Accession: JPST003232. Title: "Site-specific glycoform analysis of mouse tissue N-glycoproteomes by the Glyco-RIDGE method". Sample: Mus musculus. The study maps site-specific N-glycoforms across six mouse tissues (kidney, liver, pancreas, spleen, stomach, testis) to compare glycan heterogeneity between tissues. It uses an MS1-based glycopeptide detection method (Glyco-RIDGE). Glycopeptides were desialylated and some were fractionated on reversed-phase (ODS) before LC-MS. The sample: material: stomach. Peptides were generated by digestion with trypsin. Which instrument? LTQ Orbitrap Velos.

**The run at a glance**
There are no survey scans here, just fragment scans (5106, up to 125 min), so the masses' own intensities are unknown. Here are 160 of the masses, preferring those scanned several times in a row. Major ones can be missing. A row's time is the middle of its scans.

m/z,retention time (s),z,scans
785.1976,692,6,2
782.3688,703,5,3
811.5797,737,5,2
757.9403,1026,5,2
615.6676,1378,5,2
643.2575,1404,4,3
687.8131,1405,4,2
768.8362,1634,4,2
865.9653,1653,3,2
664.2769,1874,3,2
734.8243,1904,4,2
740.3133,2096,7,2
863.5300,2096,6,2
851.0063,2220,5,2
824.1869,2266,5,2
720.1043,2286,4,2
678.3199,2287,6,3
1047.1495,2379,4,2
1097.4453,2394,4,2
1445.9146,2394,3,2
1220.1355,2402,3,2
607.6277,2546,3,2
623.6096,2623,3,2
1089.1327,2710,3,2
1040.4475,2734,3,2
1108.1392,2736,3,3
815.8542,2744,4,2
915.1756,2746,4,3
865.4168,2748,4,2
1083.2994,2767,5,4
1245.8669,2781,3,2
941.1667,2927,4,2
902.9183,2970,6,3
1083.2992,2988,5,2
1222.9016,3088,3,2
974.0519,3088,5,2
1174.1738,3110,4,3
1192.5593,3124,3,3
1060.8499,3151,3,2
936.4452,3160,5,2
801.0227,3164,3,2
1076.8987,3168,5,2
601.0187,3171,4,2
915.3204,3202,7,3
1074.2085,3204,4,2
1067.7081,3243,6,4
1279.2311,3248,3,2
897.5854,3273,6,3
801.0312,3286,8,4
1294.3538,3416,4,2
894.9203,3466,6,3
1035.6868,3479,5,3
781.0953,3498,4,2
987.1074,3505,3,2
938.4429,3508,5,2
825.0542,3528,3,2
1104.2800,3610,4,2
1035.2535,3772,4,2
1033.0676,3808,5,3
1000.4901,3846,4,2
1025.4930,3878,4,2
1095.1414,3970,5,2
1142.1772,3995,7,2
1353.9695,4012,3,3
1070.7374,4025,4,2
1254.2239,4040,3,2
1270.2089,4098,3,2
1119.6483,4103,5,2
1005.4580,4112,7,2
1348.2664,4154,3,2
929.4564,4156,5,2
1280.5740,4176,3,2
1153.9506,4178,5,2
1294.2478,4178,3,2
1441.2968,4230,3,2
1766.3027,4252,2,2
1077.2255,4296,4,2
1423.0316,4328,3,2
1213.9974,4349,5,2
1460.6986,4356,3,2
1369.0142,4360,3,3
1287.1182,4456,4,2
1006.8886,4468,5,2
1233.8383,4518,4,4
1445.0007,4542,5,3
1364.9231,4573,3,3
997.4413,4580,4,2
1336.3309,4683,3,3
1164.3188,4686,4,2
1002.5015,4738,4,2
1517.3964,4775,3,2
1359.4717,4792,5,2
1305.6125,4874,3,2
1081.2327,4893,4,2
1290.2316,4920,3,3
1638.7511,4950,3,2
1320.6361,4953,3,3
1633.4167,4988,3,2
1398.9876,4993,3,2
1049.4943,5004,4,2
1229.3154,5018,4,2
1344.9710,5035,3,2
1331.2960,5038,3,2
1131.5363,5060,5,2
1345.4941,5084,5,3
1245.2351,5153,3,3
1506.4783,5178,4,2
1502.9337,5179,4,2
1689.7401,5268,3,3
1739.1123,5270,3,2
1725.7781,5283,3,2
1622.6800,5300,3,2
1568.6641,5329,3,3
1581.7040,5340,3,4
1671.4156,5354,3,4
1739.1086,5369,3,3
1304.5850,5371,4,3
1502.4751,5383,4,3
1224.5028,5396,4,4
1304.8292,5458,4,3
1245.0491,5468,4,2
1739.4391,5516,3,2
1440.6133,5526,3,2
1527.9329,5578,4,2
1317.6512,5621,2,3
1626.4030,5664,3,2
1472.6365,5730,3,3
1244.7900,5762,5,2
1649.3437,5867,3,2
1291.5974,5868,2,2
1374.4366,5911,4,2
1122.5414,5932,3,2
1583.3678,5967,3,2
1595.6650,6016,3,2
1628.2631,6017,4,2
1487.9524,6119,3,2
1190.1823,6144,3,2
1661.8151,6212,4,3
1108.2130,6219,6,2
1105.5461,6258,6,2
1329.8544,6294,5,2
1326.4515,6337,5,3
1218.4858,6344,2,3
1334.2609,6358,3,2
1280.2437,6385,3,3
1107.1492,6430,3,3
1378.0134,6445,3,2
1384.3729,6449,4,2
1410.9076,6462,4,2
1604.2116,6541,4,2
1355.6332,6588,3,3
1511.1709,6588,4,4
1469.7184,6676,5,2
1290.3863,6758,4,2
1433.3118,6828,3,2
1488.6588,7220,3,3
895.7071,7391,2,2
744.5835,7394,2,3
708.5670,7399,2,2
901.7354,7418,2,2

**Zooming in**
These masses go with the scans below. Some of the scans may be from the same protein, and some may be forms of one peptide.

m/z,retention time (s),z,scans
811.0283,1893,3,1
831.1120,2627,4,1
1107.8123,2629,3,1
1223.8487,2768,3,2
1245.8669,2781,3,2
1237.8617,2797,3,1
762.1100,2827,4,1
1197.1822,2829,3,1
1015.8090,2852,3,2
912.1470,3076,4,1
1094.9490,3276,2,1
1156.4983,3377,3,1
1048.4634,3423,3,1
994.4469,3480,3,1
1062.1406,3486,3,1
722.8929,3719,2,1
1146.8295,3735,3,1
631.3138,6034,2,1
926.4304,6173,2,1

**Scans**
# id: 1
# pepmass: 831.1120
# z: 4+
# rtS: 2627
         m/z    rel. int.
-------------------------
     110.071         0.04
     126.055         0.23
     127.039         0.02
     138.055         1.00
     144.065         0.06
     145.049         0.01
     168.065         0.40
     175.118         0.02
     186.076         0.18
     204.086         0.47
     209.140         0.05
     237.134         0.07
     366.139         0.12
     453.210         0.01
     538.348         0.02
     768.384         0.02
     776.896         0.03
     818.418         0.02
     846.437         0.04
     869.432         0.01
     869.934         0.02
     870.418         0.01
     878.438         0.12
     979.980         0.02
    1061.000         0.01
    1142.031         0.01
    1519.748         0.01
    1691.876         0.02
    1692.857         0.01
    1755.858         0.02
Interpreted peaks:
y1 +R	175.12
y4 +HLL	538.35
b2 +HV	237.13
b4 +TD	453.21
a2	209.14
HexNAc fragment	138.06
HexNAc fragment	144.07
HexNAc-2H2O	168.07
HexNAc-H2O	186.08
HexNAc	204.09
HexHexNAc	366.14
Y0^2	776.90
Y1^2	878.44
Y2^2	979.98
Y3^2	1061.00
Y4^2	1142.03
Y1	1755.86
H immonium	110.07
Rank 1: HVTDM(ox)NSTIHLLR, glycosylated (about 1769 Da of glycan, composition uncertain)
P(correct): 90%
Source protein: Laminin subunit alpha-4 (Lama4, P97927)

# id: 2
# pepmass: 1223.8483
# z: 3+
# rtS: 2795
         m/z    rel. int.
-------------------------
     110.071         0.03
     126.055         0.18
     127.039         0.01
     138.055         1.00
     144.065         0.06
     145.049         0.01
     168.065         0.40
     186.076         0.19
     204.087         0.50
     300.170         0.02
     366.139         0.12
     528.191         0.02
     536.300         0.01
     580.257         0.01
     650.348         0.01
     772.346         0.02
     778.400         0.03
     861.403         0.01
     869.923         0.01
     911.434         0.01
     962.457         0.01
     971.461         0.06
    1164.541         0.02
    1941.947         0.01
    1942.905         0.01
Interpreted peaks:
y5	580.26
b2 +LW	300.17
b4 +VH	536.30
b5 +N	650.35
b7 +GA	778.40
HexNAc fragment	138.06
HexNAc fragment	144.07
HexNAc-2H2O	168.07
HexNAc-H2O	186.08
HexNAc	204.09
HexHexNAc	366.14
Hex2HexNAc	528.19
Y0^2	869.92
Y1^2	971.46
Y1	1941.95
H immonium	110.07
Rank 1: LWVHNGAPVNASASC(cam)R, glycosylated (about 1931 Da of glycan, composition uncertain)
P(correct): 90%
Source protein: Semaphorin-4B (Sema4b, Q62179)

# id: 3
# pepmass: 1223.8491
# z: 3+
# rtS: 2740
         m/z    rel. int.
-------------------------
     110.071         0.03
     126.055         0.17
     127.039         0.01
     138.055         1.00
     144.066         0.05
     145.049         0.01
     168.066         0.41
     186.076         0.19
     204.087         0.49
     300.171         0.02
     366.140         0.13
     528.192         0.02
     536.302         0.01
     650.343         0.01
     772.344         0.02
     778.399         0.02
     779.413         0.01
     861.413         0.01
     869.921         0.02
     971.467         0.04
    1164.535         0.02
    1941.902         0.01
Interpreted peaks:
b2 +LW	300.17
b4 +VH	536.30
b5 +N	650.34
b7 +GA	778.40
HexNAc fragment	138.06
HexNAc fragment	144.07
HexNAc-2H2O	168.07
HexNAc-H2O	186.08
HexNAc	204.09
HexHexNAc	366.14
Hex2HexNAc	528.19
Y0^2	869.92
Y1^2	971.47
Y1	1941.90
H immonium	110.07
Rank 1: LWVHNGAPVNASASC(cam)R plus an N-glycan near 1931 Da; its composition is open
P(correct): 90%
Source protein: Semaphorin-4B (Sema4b, Q62179)

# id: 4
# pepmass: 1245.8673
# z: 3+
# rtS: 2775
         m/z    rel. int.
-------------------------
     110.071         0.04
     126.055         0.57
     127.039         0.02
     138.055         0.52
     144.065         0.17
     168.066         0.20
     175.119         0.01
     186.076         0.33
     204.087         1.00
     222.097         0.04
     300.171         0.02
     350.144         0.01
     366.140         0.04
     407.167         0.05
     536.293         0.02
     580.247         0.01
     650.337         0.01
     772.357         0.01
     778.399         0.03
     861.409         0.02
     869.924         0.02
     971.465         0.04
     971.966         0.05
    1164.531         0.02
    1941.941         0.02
Interpreted peaks:
y1 +R	175.12
y5	580.25
b2 +LW	300.17
b4 +VH	536.29
b5 +N	650.34
b7 +GA	778.40
HexNAc fragment	138.06
HexNAc fragment	144.07
HexNAc-2H2O	168.07
HexNAc-H2O	186.08
HexNAc	204.09
HexHexNAc	366.14
Y0^2	869.92
Y1^2	971.47
Y1	1941.94
H immonium	110.07
Y1^2+i	971.97
Rank 1: LWVHNGAPVNASASC(cam)R carrying about 1997 Da of N-glycan of unsettled composition
P(correct): 90%
Source protein: Semaphorin-4B (Sema4b, Q62179)

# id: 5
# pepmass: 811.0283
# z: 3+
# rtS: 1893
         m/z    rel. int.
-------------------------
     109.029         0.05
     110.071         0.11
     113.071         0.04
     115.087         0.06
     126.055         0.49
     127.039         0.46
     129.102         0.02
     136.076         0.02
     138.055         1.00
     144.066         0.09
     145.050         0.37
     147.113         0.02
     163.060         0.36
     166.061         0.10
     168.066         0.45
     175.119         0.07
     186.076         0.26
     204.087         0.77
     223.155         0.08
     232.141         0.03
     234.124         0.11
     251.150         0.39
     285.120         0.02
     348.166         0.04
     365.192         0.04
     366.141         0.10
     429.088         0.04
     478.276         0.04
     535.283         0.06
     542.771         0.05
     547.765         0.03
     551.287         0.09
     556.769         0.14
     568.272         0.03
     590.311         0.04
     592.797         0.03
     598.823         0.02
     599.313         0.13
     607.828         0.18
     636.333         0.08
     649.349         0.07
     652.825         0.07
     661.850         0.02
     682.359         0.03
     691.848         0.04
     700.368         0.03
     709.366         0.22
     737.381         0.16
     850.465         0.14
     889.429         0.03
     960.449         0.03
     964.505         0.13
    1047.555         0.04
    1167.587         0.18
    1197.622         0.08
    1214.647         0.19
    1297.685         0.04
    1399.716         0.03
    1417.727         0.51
Interpreted peaks:
y1 +R	175.12
y5	535.28
y6 +T	636.33
y8 +LT	850.47
y9 +N	964.51
y10^2 +H	551.29
b2 +LH	251.15
b3 +N	365.19
b4 +L	478.28
y10-NH3^2	542.77
b3-NH3	348.17
a2	223.16
HexNAc fragment	138.06
HexNAc fragment	144.07
HexNAc-2H2O	168.07
HexNAc-H2O	186.08
HexNAc	204.09
HexHexNAc	366.14
Y0^2	607.83
Y1^2	709.37
Y0	1214.65
Y1	1417.73
H immonium	110.07
Rank 1: LHN(HexNAc2Hex5)LTTGTTTR
P(correct): 90%
Source protein: Tenascin-N (Tnn, Q80Z71)

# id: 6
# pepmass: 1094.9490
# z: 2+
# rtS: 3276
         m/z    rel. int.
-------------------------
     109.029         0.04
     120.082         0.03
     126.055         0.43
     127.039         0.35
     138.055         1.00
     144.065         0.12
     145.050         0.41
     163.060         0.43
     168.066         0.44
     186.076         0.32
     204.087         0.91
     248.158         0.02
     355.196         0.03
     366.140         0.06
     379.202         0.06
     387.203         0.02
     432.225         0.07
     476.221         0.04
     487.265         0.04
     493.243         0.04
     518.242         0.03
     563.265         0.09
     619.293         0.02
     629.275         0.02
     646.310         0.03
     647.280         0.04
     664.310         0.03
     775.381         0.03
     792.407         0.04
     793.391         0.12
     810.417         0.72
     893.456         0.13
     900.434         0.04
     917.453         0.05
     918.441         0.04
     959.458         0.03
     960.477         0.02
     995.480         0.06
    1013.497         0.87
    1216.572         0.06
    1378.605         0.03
Interpreted peaks:
y2 +TK	248.16
y3 +M	379.20
y4 +N	493.24
b4	432.23
b5 +M	563.27
b6 +T	664.31
y4-NH3	476.22
b6-H2O	646.31
b6-NH3	647.28
HexNAc fragment	138.06
HexNAc fragment	144.07
HexNAc-2H2O	168.07
HexNAc-H2O	186.08
HexNAc	204.09
HexHexNAc	366.14
Y0	810.42
Y1	1013.50
Y2	1216.57
Y3	1378.61
F immonium	120.08
Rank 1: FGLN(HexNAc2Hex6)MTK
P(correct): 90%
Source protein: Probable C-mannosyltransferase DPY19L4 (Dpy19l4, A2AJQ3)

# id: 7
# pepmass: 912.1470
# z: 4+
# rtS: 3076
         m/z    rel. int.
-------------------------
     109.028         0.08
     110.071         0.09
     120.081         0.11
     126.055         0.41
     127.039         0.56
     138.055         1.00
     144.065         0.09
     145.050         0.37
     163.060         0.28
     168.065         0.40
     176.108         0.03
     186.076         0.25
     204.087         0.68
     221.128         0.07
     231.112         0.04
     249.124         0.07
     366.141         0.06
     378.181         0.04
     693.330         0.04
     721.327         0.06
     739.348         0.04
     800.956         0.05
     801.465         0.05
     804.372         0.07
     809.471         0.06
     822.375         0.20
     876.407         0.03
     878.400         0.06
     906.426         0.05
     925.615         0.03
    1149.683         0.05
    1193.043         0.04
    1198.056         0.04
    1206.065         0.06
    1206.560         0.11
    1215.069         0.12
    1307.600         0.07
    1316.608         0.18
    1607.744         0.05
Interpreted peaks: none
Rank 1: unknown

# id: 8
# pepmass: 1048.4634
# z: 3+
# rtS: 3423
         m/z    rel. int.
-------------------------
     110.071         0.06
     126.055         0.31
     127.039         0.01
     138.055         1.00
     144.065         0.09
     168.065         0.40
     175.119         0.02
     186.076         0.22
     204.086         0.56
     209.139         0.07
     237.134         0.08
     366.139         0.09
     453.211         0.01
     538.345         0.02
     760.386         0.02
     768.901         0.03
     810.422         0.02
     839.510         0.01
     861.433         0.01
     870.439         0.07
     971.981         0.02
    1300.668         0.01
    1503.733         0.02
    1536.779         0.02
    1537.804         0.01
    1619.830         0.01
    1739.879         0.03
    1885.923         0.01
Interpreted peaks:
y1 +R	175.12
y4 +HLL	538.35
y7 +STI	839.51
y11	1300.67
b2 +HV	237.13
b4 +TD	453.21
a2	209.14
HexNAc fragment	138.06
HexNAc fragment	144.07
HexNAc-2H2O	168.07
HexNAc-H2O	186.08
HexNAc	204.09
HexHexNAc	366.14
Y0^2	768.90
Y1^2	870.44
Y2^2	971.98
Y1	1739.88
Y1+Fuc	1885.92
H immonium	110.07
Rank 1: HVTDMN(HexNAc4Hex4Fuc1)STIHLLR
P(correct): 90%
Source protein: Laminin subunit alpha-4 (Lama4, P97927)

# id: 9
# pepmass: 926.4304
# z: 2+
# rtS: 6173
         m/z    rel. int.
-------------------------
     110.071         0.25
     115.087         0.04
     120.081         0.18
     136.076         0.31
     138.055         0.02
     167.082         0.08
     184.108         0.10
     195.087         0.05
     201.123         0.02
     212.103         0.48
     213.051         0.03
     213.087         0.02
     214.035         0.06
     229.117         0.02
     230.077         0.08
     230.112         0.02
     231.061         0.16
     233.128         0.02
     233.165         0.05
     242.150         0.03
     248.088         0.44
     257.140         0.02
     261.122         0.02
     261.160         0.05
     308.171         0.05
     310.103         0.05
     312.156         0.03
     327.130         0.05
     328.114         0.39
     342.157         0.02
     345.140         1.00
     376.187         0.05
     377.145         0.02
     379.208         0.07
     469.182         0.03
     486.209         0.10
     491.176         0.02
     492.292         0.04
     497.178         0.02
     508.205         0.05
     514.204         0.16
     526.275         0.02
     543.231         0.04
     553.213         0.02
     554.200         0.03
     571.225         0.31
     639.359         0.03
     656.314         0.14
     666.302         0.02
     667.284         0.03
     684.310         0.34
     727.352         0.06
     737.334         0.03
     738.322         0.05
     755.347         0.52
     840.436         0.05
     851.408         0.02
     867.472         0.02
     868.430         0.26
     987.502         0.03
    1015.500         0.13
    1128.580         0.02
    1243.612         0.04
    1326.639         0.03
Interpreted peaks:
y2 +ND	248.09
y3 +P	345.14
y4 +Y	508.21
b2 +DN	230.08
b3 +F	377.15
b4 +H	514.20
b5 +G	571.23
b6 +L	684.31
b7 +A	755.35
b8 +I	868.43
b9 +F	1015.50
b10 +L	1128.58
b11 +D	1243.61
y2-NH3	231.06
y3-H2O	327.13
y3-NH3	328.11
y4-NH3	491.18
b2-NH3	213.05
b4-NH3	497.18
b5-H2O	553.21
b5-NH3	554.20
b6-H2O	666.30
b6-NH3	667.28
b7-H2O	737.33
b7-NH3	738.32
b8-NH3	851.41
b12-H2O	1326.64
a4	486.21
a5	543.23
a6	656.31
a7	727.35
a8	840.44
a9	987.50
int. PN-CO	184.11
int. HG	195.09
int. LD-CO	201.12
int. PN	212.10
int. LD	229.12
int. YP-CO	233.13
int. IF-CO	233.17
int. GLA	242.15
int. YP	261.12
int. IF	261.16
int. HGL	308.17
int. FHG	342.16
int. FLD	376.19
int. HGLA	379.21
H immonium	110.07
F immonium	120.08
Y immonium	136.08
Rank 1: DNFHGLAIFLDTYPND
P(correct): 99%
Source protein: Vesicular integral-membrane protein VIP36 (Lman2, Q9DBH5)

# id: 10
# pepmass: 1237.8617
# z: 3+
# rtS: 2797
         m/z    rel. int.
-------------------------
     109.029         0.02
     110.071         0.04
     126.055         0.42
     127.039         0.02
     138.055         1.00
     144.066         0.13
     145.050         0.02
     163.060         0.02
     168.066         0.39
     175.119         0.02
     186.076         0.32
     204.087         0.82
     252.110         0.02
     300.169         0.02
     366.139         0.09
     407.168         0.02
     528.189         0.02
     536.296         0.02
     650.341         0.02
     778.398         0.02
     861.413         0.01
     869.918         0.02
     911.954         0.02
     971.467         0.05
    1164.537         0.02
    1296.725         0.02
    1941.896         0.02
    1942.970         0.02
Interpreted peaks:
y1 +R	175.12
b2 +LW	300.17
b4 +VH	536.30
b5 +N	650.34
b7 +GA	778.40
HexNAc fragment	138.06
HexNAc fragment	144.07
HexNAc-2H2O	168.07
HexNAc-H2O	186.08
HexNAc	204.09
HexHexNAc	366.14
Hex2HexNAc	528.19
Y0^2	869.92
Y1^2	971.47
int. HN	252.11
H immonium	110.07
Rank 1: LWVHNGAPVNASASC(cam)R with an N-glycan of about 1972 Da, composition not settled, taking the precursor as the M+1 isotope peak
P(correct): 90%
Source protein: Semaphorin-4B (Sema4b, Q62179)

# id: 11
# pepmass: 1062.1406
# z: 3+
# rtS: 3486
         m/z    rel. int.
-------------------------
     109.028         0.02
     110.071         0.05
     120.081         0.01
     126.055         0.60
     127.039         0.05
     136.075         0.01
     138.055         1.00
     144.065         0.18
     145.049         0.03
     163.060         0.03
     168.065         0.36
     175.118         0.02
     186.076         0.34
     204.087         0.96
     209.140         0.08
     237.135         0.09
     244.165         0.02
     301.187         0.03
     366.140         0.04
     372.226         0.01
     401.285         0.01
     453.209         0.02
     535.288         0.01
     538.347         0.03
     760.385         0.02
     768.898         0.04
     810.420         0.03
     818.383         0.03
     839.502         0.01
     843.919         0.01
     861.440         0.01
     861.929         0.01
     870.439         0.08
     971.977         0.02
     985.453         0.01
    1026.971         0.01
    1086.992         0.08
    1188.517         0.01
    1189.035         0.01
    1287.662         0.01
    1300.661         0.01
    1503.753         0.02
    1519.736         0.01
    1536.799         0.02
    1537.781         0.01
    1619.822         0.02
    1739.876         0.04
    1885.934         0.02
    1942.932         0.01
Interpreted peaks:
y1 +R	175.12
y3 +LL	401.29
y4 +H	538.35
y7 +STI	839.50
y11	1300.66
b2 +HV	237.14
b4 +TD	453.21
a2	209.14
HexNAc fragment	138.06
HexNAc fragment	144.07
HexNAc-2H2O	168.07
HexNAc-H2O	186.08
HexNAc	204.09
HexHexNAc	366.14
Y0^2	768.90
Y1^2	870.44
Y2^2	971.98
Y0	1536.80
Y1	1739.88
Y1+Fuc	1885.93
Y2	1942.93
H immonium	110.07
Rank 1: HVTDMN(HexNAc5Hex3Fuc1)STIHLLR
P(correct): 90%
Source protein: Laminin subunit alpha-4 (Lama4, P97927)

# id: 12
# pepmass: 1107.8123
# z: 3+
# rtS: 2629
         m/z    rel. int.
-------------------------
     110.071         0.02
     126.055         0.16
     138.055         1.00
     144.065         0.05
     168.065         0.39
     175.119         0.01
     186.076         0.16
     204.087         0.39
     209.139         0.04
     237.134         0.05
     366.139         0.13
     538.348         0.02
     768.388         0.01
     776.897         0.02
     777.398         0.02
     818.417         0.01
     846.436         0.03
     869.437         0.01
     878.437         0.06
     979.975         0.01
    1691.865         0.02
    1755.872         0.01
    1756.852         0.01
Interpreted peaks:
y1 +R	175.12
y4 +HLL	538.35
b2 +HV	237.13
a2	209.14
HexNAc fragment	138.06
HexNAc fragment	144.07
HexNAc-2H2O	168.07
HexNAc-H2O	186.08
HexNAc	204.09
HexHexNAc	366.14
Y0^2	776.90
Y1^2	878.44
Y2^2	979.98
Y1	1755.87
H immonium	110.07
Y0^2+i	777.40
Rank 1: HVTDM(ox)NSTIHLLR with an N-glycan of about 1769 Da, composition not settled
P(correct): 90%
Source protein: Laminin subunit alpha-4 (Lama4, P97927)

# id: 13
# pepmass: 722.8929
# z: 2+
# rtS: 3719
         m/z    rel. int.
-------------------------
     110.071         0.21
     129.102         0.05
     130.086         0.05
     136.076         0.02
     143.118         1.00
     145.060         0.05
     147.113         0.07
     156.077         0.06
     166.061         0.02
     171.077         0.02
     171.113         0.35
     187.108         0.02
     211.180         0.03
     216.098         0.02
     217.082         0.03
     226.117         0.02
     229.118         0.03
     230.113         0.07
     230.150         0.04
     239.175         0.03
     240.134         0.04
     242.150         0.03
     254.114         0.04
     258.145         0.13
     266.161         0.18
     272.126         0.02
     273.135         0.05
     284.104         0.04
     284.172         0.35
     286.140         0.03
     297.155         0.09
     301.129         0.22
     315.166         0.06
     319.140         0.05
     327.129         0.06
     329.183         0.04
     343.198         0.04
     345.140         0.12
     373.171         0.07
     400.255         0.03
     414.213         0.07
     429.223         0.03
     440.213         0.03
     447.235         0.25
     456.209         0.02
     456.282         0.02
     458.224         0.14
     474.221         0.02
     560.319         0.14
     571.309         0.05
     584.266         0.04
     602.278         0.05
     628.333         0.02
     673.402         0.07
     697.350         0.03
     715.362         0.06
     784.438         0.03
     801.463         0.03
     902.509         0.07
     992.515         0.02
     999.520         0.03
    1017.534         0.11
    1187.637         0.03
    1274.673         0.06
Interpreted peaks:
y1 +K	147.11
y2 +H	284.17
y3 +Y	447.24
y4 +I	560.32
y5 +I	673.40
y6 +Q	801.46
y7 +T	902.51
y8 +D	1017.53
y10 +GI	1187.64
y11 +S	1274.67
b2 +AV	171.11
b3 +S	258.15
b4 +G	315.17
y1-H2O	129.10
y1-NH3	130.09
y2-H2O	266.16
y3-H2O	429.22
y6-NH3	784.44
y8-H2O	999.52
b3-H2O	240.13
b4-H2O	297.16
a2	143.12
a3	230.15
int. SG	145.06
int. VS	187.11
int. DT	217.08
int. ID	229.12
int. TQ	230.11
int. QI	242.15
int. YH-CO	273.14
int. GID	286.14
int. YH	301.13
int. DTQ-H2O	327.13
int. TQI	343.20
int. DTQ	345.14
int. SGID	373.17
int. IYH	414.21
int. TQII	456.28
int. IDTQ	458.22
H immonium	110.07
Y immonium	136.08
Rank 1: AVSGIDTQIIYHK
P(correct): 99%
Source protein: Laminin subunit alpha-4 (Lama4, P97927)

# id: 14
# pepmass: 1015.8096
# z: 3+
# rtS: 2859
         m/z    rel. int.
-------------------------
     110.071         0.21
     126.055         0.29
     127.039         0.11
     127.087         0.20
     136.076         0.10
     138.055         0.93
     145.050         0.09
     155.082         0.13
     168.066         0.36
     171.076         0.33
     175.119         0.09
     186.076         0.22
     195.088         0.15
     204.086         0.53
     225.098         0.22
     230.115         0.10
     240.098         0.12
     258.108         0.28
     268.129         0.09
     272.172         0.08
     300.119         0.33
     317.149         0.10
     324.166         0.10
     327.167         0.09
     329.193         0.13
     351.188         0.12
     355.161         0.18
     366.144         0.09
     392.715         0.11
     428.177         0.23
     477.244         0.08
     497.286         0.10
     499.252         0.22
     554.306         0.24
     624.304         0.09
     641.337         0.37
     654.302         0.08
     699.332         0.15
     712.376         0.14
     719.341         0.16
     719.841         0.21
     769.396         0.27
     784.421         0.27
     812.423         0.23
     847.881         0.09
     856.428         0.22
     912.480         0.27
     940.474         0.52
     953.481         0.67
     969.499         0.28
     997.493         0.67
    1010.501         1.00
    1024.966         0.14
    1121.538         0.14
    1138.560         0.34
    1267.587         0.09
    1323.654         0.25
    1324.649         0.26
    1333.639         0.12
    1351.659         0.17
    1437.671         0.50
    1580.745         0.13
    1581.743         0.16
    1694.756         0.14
Interpreted peaks:
y1 +R	175.12
y2 +P	272.17
y3 +G	329.19
y5 +PA	497.29
y6 +G	554.31
y7 +S	641.34
y8 +A	712.38
y9 +G	769.40
y10 +S	856.43
y11 +P	953.48
y11^2	477.24
y12 +G	1010.50
y13 +Q	1138.56
y16 +P(ox)GE	1437.67
y16^2	719.34
y18 +GS	1581.74
y19 +P(ox)	1694.76
y19^2	847.88
y23^2	1024.97
b2 +GH	195.09
b3 +R	351.19
b7	699.33
b8 +L	812.42
b9 +Q	940.47
b10 +G	997.49
b10^2	499.25
b14	1351.66
y13-NH3	1121.54
y15-NH3^2	654.30
b6-H2O	624.30
b14-H2O	1333.64
a8	784.42
a9	912.48
a10	969.50
a14	1323.65
int. GP-CO	127.09
int. GP	155.08
int. P(ox)G	171.08
int. EQ-CO	230.12
int. EQ-H2O	240.10
int. EQ	258.11
int. GPP(ox)	268.13
int. P(ox)GE	300.12
int. PP(ox)GS	355.16
int. P(ox)GEQ	428.18
H immonium	110.07
y16^2+i	719.84
a14+i	1324.65
Rank 1: GHRGFSGLQGPP(ox)GSP(ox)GSP(ox)GEQGPSGASGPAGPR
P(correct): 65%
Source protein: Collagen alpha-1(I) chain (Col1a1, P11087), if the peptide is right

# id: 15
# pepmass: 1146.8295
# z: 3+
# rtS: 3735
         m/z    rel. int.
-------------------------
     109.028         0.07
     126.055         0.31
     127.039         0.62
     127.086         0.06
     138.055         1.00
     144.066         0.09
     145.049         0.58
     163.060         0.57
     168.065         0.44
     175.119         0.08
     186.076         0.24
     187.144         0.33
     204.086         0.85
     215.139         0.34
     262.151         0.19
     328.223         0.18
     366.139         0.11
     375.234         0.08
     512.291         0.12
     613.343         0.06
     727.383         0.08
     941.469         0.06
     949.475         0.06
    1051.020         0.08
Interpreted peaks:
y1 +R	175.12
y2 +S	262.15
y3 +I	375.23
y4 +H	512.29
y5 +T	613.34
y6 +N	727.38
b2 +TI	215.14
b3 +L	328.22
a2	187.14
HexNAc fragment	138.06
HexNAc fragment	144.07
HexNAc-2H2O	168.07
HexNAc-H2O	186.08
HexNAc	204.09
HexHexNAc	366.14
Y0^2	949.48
Y1^2	1051.02
Rank 1: TILVDNNTWNNTHISR + an N-glycan of composition HexNAc2Hex7 (+1540.529 Da) (site open)
P(correct): 90%
Source protein: Dolichyl-diphosphooligosaccharide--protein glycosyltransferase subunit STT3A (Stt3a, P46978)

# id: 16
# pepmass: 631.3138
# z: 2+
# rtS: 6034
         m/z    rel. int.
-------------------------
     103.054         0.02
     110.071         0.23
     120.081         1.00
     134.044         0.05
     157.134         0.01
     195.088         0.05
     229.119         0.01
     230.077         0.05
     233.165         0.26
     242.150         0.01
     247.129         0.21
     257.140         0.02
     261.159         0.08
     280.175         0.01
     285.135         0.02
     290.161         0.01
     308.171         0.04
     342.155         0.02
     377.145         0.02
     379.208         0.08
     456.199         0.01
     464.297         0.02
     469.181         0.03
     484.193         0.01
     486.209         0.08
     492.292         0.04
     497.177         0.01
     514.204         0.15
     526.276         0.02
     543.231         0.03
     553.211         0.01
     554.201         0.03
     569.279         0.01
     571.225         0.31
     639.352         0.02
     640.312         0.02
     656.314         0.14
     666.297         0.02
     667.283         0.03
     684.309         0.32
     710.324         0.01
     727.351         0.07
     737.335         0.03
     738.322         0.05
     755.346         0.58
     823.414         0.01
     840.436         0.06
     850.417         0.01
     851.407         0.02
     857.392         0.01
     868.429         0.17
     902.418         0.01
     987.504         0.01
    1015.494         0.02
Compared with scan 9, the neutral mass is about 590.23 Da lighter. Recurring here: scan 9's b2, b3, b4, b5, b6, b7, b8 and b9.
Interpreted peaks:
y1 +D	134.04
y2 +L	247.13
b2 +DN	230.08
b3 +F	377.15
b4 +H	514.20
b5 +G	571.23
b6 +L	684.31
b7 +A	755.35
b8 +I	868.43
b9 +F	1015.49
y2-H2O	229.12
b4-NH3	497.18
b5-H2O	553.21
b5-NH3	554.20
b6-H2O	666.30
b6-NH3	667.28
b7-H2O	737.34
b7-NH3	738.32
b8-H2O	850.42
b8-NH3	851.41
a4	486.21
a5	543.23
a6	656.31
a7	727.35
a8	840.44
a9	987.50
int. HG	195.09
int. IF-CO	233.17
int. GLA	242.15
int. FH-CO	257.14
int. IF	261.16
int. FH	285.14
int. HGL	308.17
int. FHG	342.16
int. HGLA	379.21
int. NFHG	456.20
H immonium	110.07
F immonium	120.08
Rank 1: DNFHGLAIFLD
P(correct): 99%
Source protein: Vesicular integral-membrane protein VIP36 (Lman2, Q9DBH5)

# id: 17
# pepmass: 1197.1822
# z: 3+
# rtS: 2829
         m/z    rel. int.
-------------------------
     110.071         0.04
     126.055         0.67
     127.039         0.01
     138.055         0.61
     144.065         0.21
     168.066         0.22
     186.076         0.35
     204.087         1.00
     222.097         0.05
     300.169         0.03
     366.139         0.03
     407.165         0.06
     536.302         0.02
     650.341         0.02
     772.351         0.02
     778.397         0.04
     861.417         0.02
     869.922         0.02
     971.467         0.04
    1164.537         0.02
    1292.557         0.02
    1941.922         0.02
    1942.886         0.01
Interpreted peaks:
b2 +LW	300.17
b4 +VH	536.30
b5 +N	650.34
b7 +GA	778.40
HexNAc fragment	138.06
HexNAc fragment	144.07
HexNAc-2H2O	168.07
HexNAc-H2O	186.08
HexNAc	204.09
HexHexNAc	366.14
Y0^2	869.92
Y1^2	971.47
Y1	1941.92
H immonium	110.07
Rank 1: LWVHNGAPVNASASC(cam)R with an N-glycan of about 1851 Da, composition not settled
P(correct): 90%
Source protein: Semaphorin-4B (Sema4b, Q62179)

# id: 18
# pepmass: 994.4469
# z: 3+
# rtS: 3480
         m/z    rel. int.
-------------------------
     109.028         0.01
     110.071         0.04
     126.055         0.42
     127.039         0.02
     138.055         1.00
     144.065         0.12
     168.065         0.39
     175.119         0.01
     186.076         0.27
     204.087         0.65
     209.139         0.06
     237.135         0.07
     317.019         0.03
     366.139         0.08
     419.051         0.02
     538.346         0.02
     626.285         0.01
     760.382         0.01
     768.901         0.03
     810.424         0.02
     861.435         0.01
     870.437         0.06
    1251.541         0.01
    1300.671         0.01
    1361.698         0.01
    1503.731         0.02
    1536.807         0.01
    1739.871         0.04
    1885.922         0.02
Interpreted peaks:
y1 +R	175.12
y4 +HLL	538.35
y11	1300.67
b2 +HV	237.14
a2	209.14
HexNAc fragment	138.06
HexNAc fragment	144.07
HexNAc-2H2O	168.07
HexNAc-H2O	186.08
HexNAc	204.09
HexHexNAc	366.14
Y0^2	768.90
Y1^2	870.44
Y0	1536.81
Y1	1739.87
Y1+Fuc	1885.92
H immonium	110.07
Rank 1: HVTDMN(HexNAc4Hex3Fuc1)STIHLLR
P(correct): 90%
Source protein: Laminin subunit alpha-4 (Lama4, P97927)

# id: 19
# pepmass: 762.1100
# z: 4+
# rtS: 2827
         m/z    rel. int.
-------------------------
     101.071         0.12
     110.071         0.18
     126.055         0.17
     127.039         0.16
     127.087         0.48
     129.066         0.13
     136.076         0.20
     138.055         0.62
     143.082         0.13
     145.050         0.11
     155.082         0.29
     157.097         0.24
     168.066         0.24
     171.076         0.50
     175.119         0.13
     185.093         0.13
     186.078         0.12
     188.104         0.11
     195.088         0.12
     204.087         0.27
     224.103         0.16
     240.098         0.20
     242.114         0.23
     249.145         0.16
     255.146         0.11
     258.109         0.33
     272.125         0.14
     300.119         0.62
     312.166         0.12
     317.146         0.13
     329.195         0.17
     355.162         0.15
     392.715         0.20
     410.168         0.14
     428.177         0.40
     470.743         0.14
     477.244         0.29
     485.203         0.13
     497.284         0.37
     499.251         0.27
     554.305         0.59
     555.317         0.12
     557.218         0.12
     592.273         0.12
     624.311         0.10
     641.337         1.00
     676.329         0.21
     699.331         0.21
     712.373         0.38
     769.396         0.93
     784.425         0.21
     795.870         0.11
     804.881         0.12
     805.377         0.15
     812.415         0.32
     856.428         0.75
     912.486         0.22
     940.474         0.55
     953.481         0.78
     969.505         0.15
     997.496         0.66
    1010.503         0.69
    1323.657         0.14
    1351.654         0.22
Interpreted peaks:
y1 +R	175.12
y3 +GP	329.20
y5 +PA	497.28
y5^2	249.15
y6 +G	554.31
y7 +S	641.34
y8 +A	712.37
y9 +G	769.40
y10 +S	856.43
y11 +P	953.48
y11^2	477.24
y12 +G	1010.50
b2 +GH	195.09
b7	699.33
b8 +L	812.42
b9 +Q	940.47
b9^2	470.74
b10 +G	997.50
b10^2	499.25
b14	1351.65
b14^2	676.33
b17^2 +P(ox)GS	804.88
y2-NH3	255.15
y3-NH3	312.17
b17-H2O^2	795.87
a8	784.43
a9	912.49
a10	969.51
a14	1323.66
int. GP-CO	127.09
int. GA	129.07
int. P(ox)G-CO	143.08
int. GP	155.08
int. PS-CO	157.10
int. P(ox)G	171.08
int. PS	185.09
int. GPS-H2O	224.10
int. EQ-H2O	240.10
int. GPS	242.11
int. EQ	258.11
int. P(ox)GE	300.12
int. PP(ox)GS	355.16
int. P(ox)GEQ	428.18
int. P(ox)GEQG	485.20
int. P(ox)GSP(ox)GE	557.22
Q immonium	101.07
H immonium	110.07
b17^2+i	805.38
Rank 1: GHRGFSGLQGPP(ox)GSP(ox)GSP(ox)GEQGPSGASGPAGPR
P(correct): 65%
Source protein: Collagen alpha-1(I) chain (Col1a1, P11087), if the peptide is right

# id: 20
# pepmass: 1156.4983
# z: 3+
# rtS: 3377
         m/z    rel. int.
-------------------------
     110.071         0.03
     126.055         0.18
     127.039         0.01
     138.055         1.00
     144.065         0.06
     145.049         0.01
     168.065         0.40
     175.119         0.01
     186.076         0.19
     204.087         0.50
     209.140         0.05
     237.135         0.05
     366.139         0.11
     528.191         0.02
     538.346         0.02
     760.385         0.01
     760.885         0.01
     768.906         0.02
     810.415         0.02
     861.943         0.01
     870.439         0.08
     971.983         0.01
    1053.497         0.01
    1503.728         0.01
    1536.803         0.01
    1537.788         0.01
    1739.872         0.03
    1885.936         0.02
Interpreted peaks:
y1 +R	175.12
y4 +HLL	538.35
b2 +HV	237.14
a2	209.14
HexNAc fragment	138.06
HexNAc fragment	144.07
HexNAc-2H2O	168.07
HexNAc-H2O	186.08
HexNAc	204.09
HexHexNAc	366.14
Hex2HexNAc	528.19
Y0^2	768.91
Y1^2	870.44
Y2^2	971.98
Y0	1536.80
Y1	1739.87
Y1+Fuc	1885.94
H immonium	110.07
Rank 1: HVTDMN(HexNAc4Hex6Fuc1)STIHLLR
P(correct): 90%
Source protein: Laminin subunit alpha-4 (Lama4, P97927)

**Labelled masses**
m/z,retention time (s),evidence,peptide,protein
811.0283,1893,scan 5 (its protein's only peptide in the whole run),LHN(HexNAc2Hex5)LTTGTTTR,Tnn (rests on one peptide)
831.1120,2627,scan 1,"HVTDM(ox)NSTIHLLR, glycosylated (about 1769 Da of glycan, composition uncertain)",Lama4
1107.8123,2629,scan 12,HVTDM(ox)NSTIHLLR plus an N-glycan near 1769 Da; its composition is open,Lama4
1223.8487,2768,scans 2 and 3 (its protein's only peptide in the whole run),LWVHNGAPVNASASC(cam)R plus an N-glycan near 1931 Da; its composition is open,Sema4b (rests on one peptide)
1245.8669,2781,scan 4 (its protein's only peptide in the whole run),"LWVHNGAPVNASASC(cam)R, glycosylated (about 1997 Da of glycan, composition uncertain)",Sema4b (rests on one peptide)
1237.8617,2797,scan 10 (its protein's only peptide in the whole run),"LWVHNGAPVNASASC(cam)R plus an N-glycan near 1972 Da; its composition is open, taking the precursor as the M+1 isotope peak",Sema4b (rests on one peptide)
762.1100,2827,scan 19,GHRGFSGLQGPP(ox)GSP(ox)GSP(ox)GEQGPSGASGPAGPR (uncertain),"Col1a1, if the peptide is right"
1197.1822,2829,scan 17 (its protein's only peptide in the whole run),"LWVHNGAPVNASASC(cam)R with an N-glycan of about 1851 Da, composition not settled",Sema4b (rests on one peptide)
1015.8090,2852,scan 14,GHRGFSGLQGPP(ox)GSP(ox)GSP(ox)GEQGPSGASGPAGPR (uncertain),"Col1a1, if the peptide is right"
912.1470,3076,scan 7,unknown,-
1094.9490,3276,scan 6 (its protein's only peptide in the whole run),FGLN(HexNAc2Hex6)MTK,Dpy19l4 (rests on one peptide)
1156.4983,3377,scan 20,HVTDMN(HexNAc4Hex6Fuc1)STIHLLR,Lama4
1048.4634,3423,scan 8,HVTDMN(HexNAc4Hex4Fuc1)STIHLLR,Lama4
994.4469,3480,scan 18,HVTDMN(HexNAc4Hex3Fuc1)STIHLLR,Lama4
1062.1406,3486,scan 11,HVTDMN(HexNAc5Hex3Fuc1)STIHLLR,Lama4
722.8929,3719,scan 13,AVSGIDTQIIYHK,Lama4
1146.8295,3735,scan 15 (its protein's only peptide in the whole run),TILVDNNTWNNTHISR with an N-glycan of composition HexNAc2Hex7 (+1540.529 Da); the site is not settled,Stt3a (rests on one peptide)
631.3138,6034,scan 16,DNFHGLAIFLD,Lman2
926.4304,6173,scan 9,DNFHGLAIFLDTYPND,Lman2

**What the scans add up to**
- Scans 1, 8, 11, 12, 13, 18 and 20: 2 peptides of Laminin subunit alpha-4 (Lama4, P97927). These scans cover residues 303-315 and 647-659 of its 1816 residues.
- Scans 9 and 16: 2 peptides of Vesicular integral-membrane protein VIP36 (Lman2, Q9DBH5). These scans cover residues 154-169 of its 358 residues.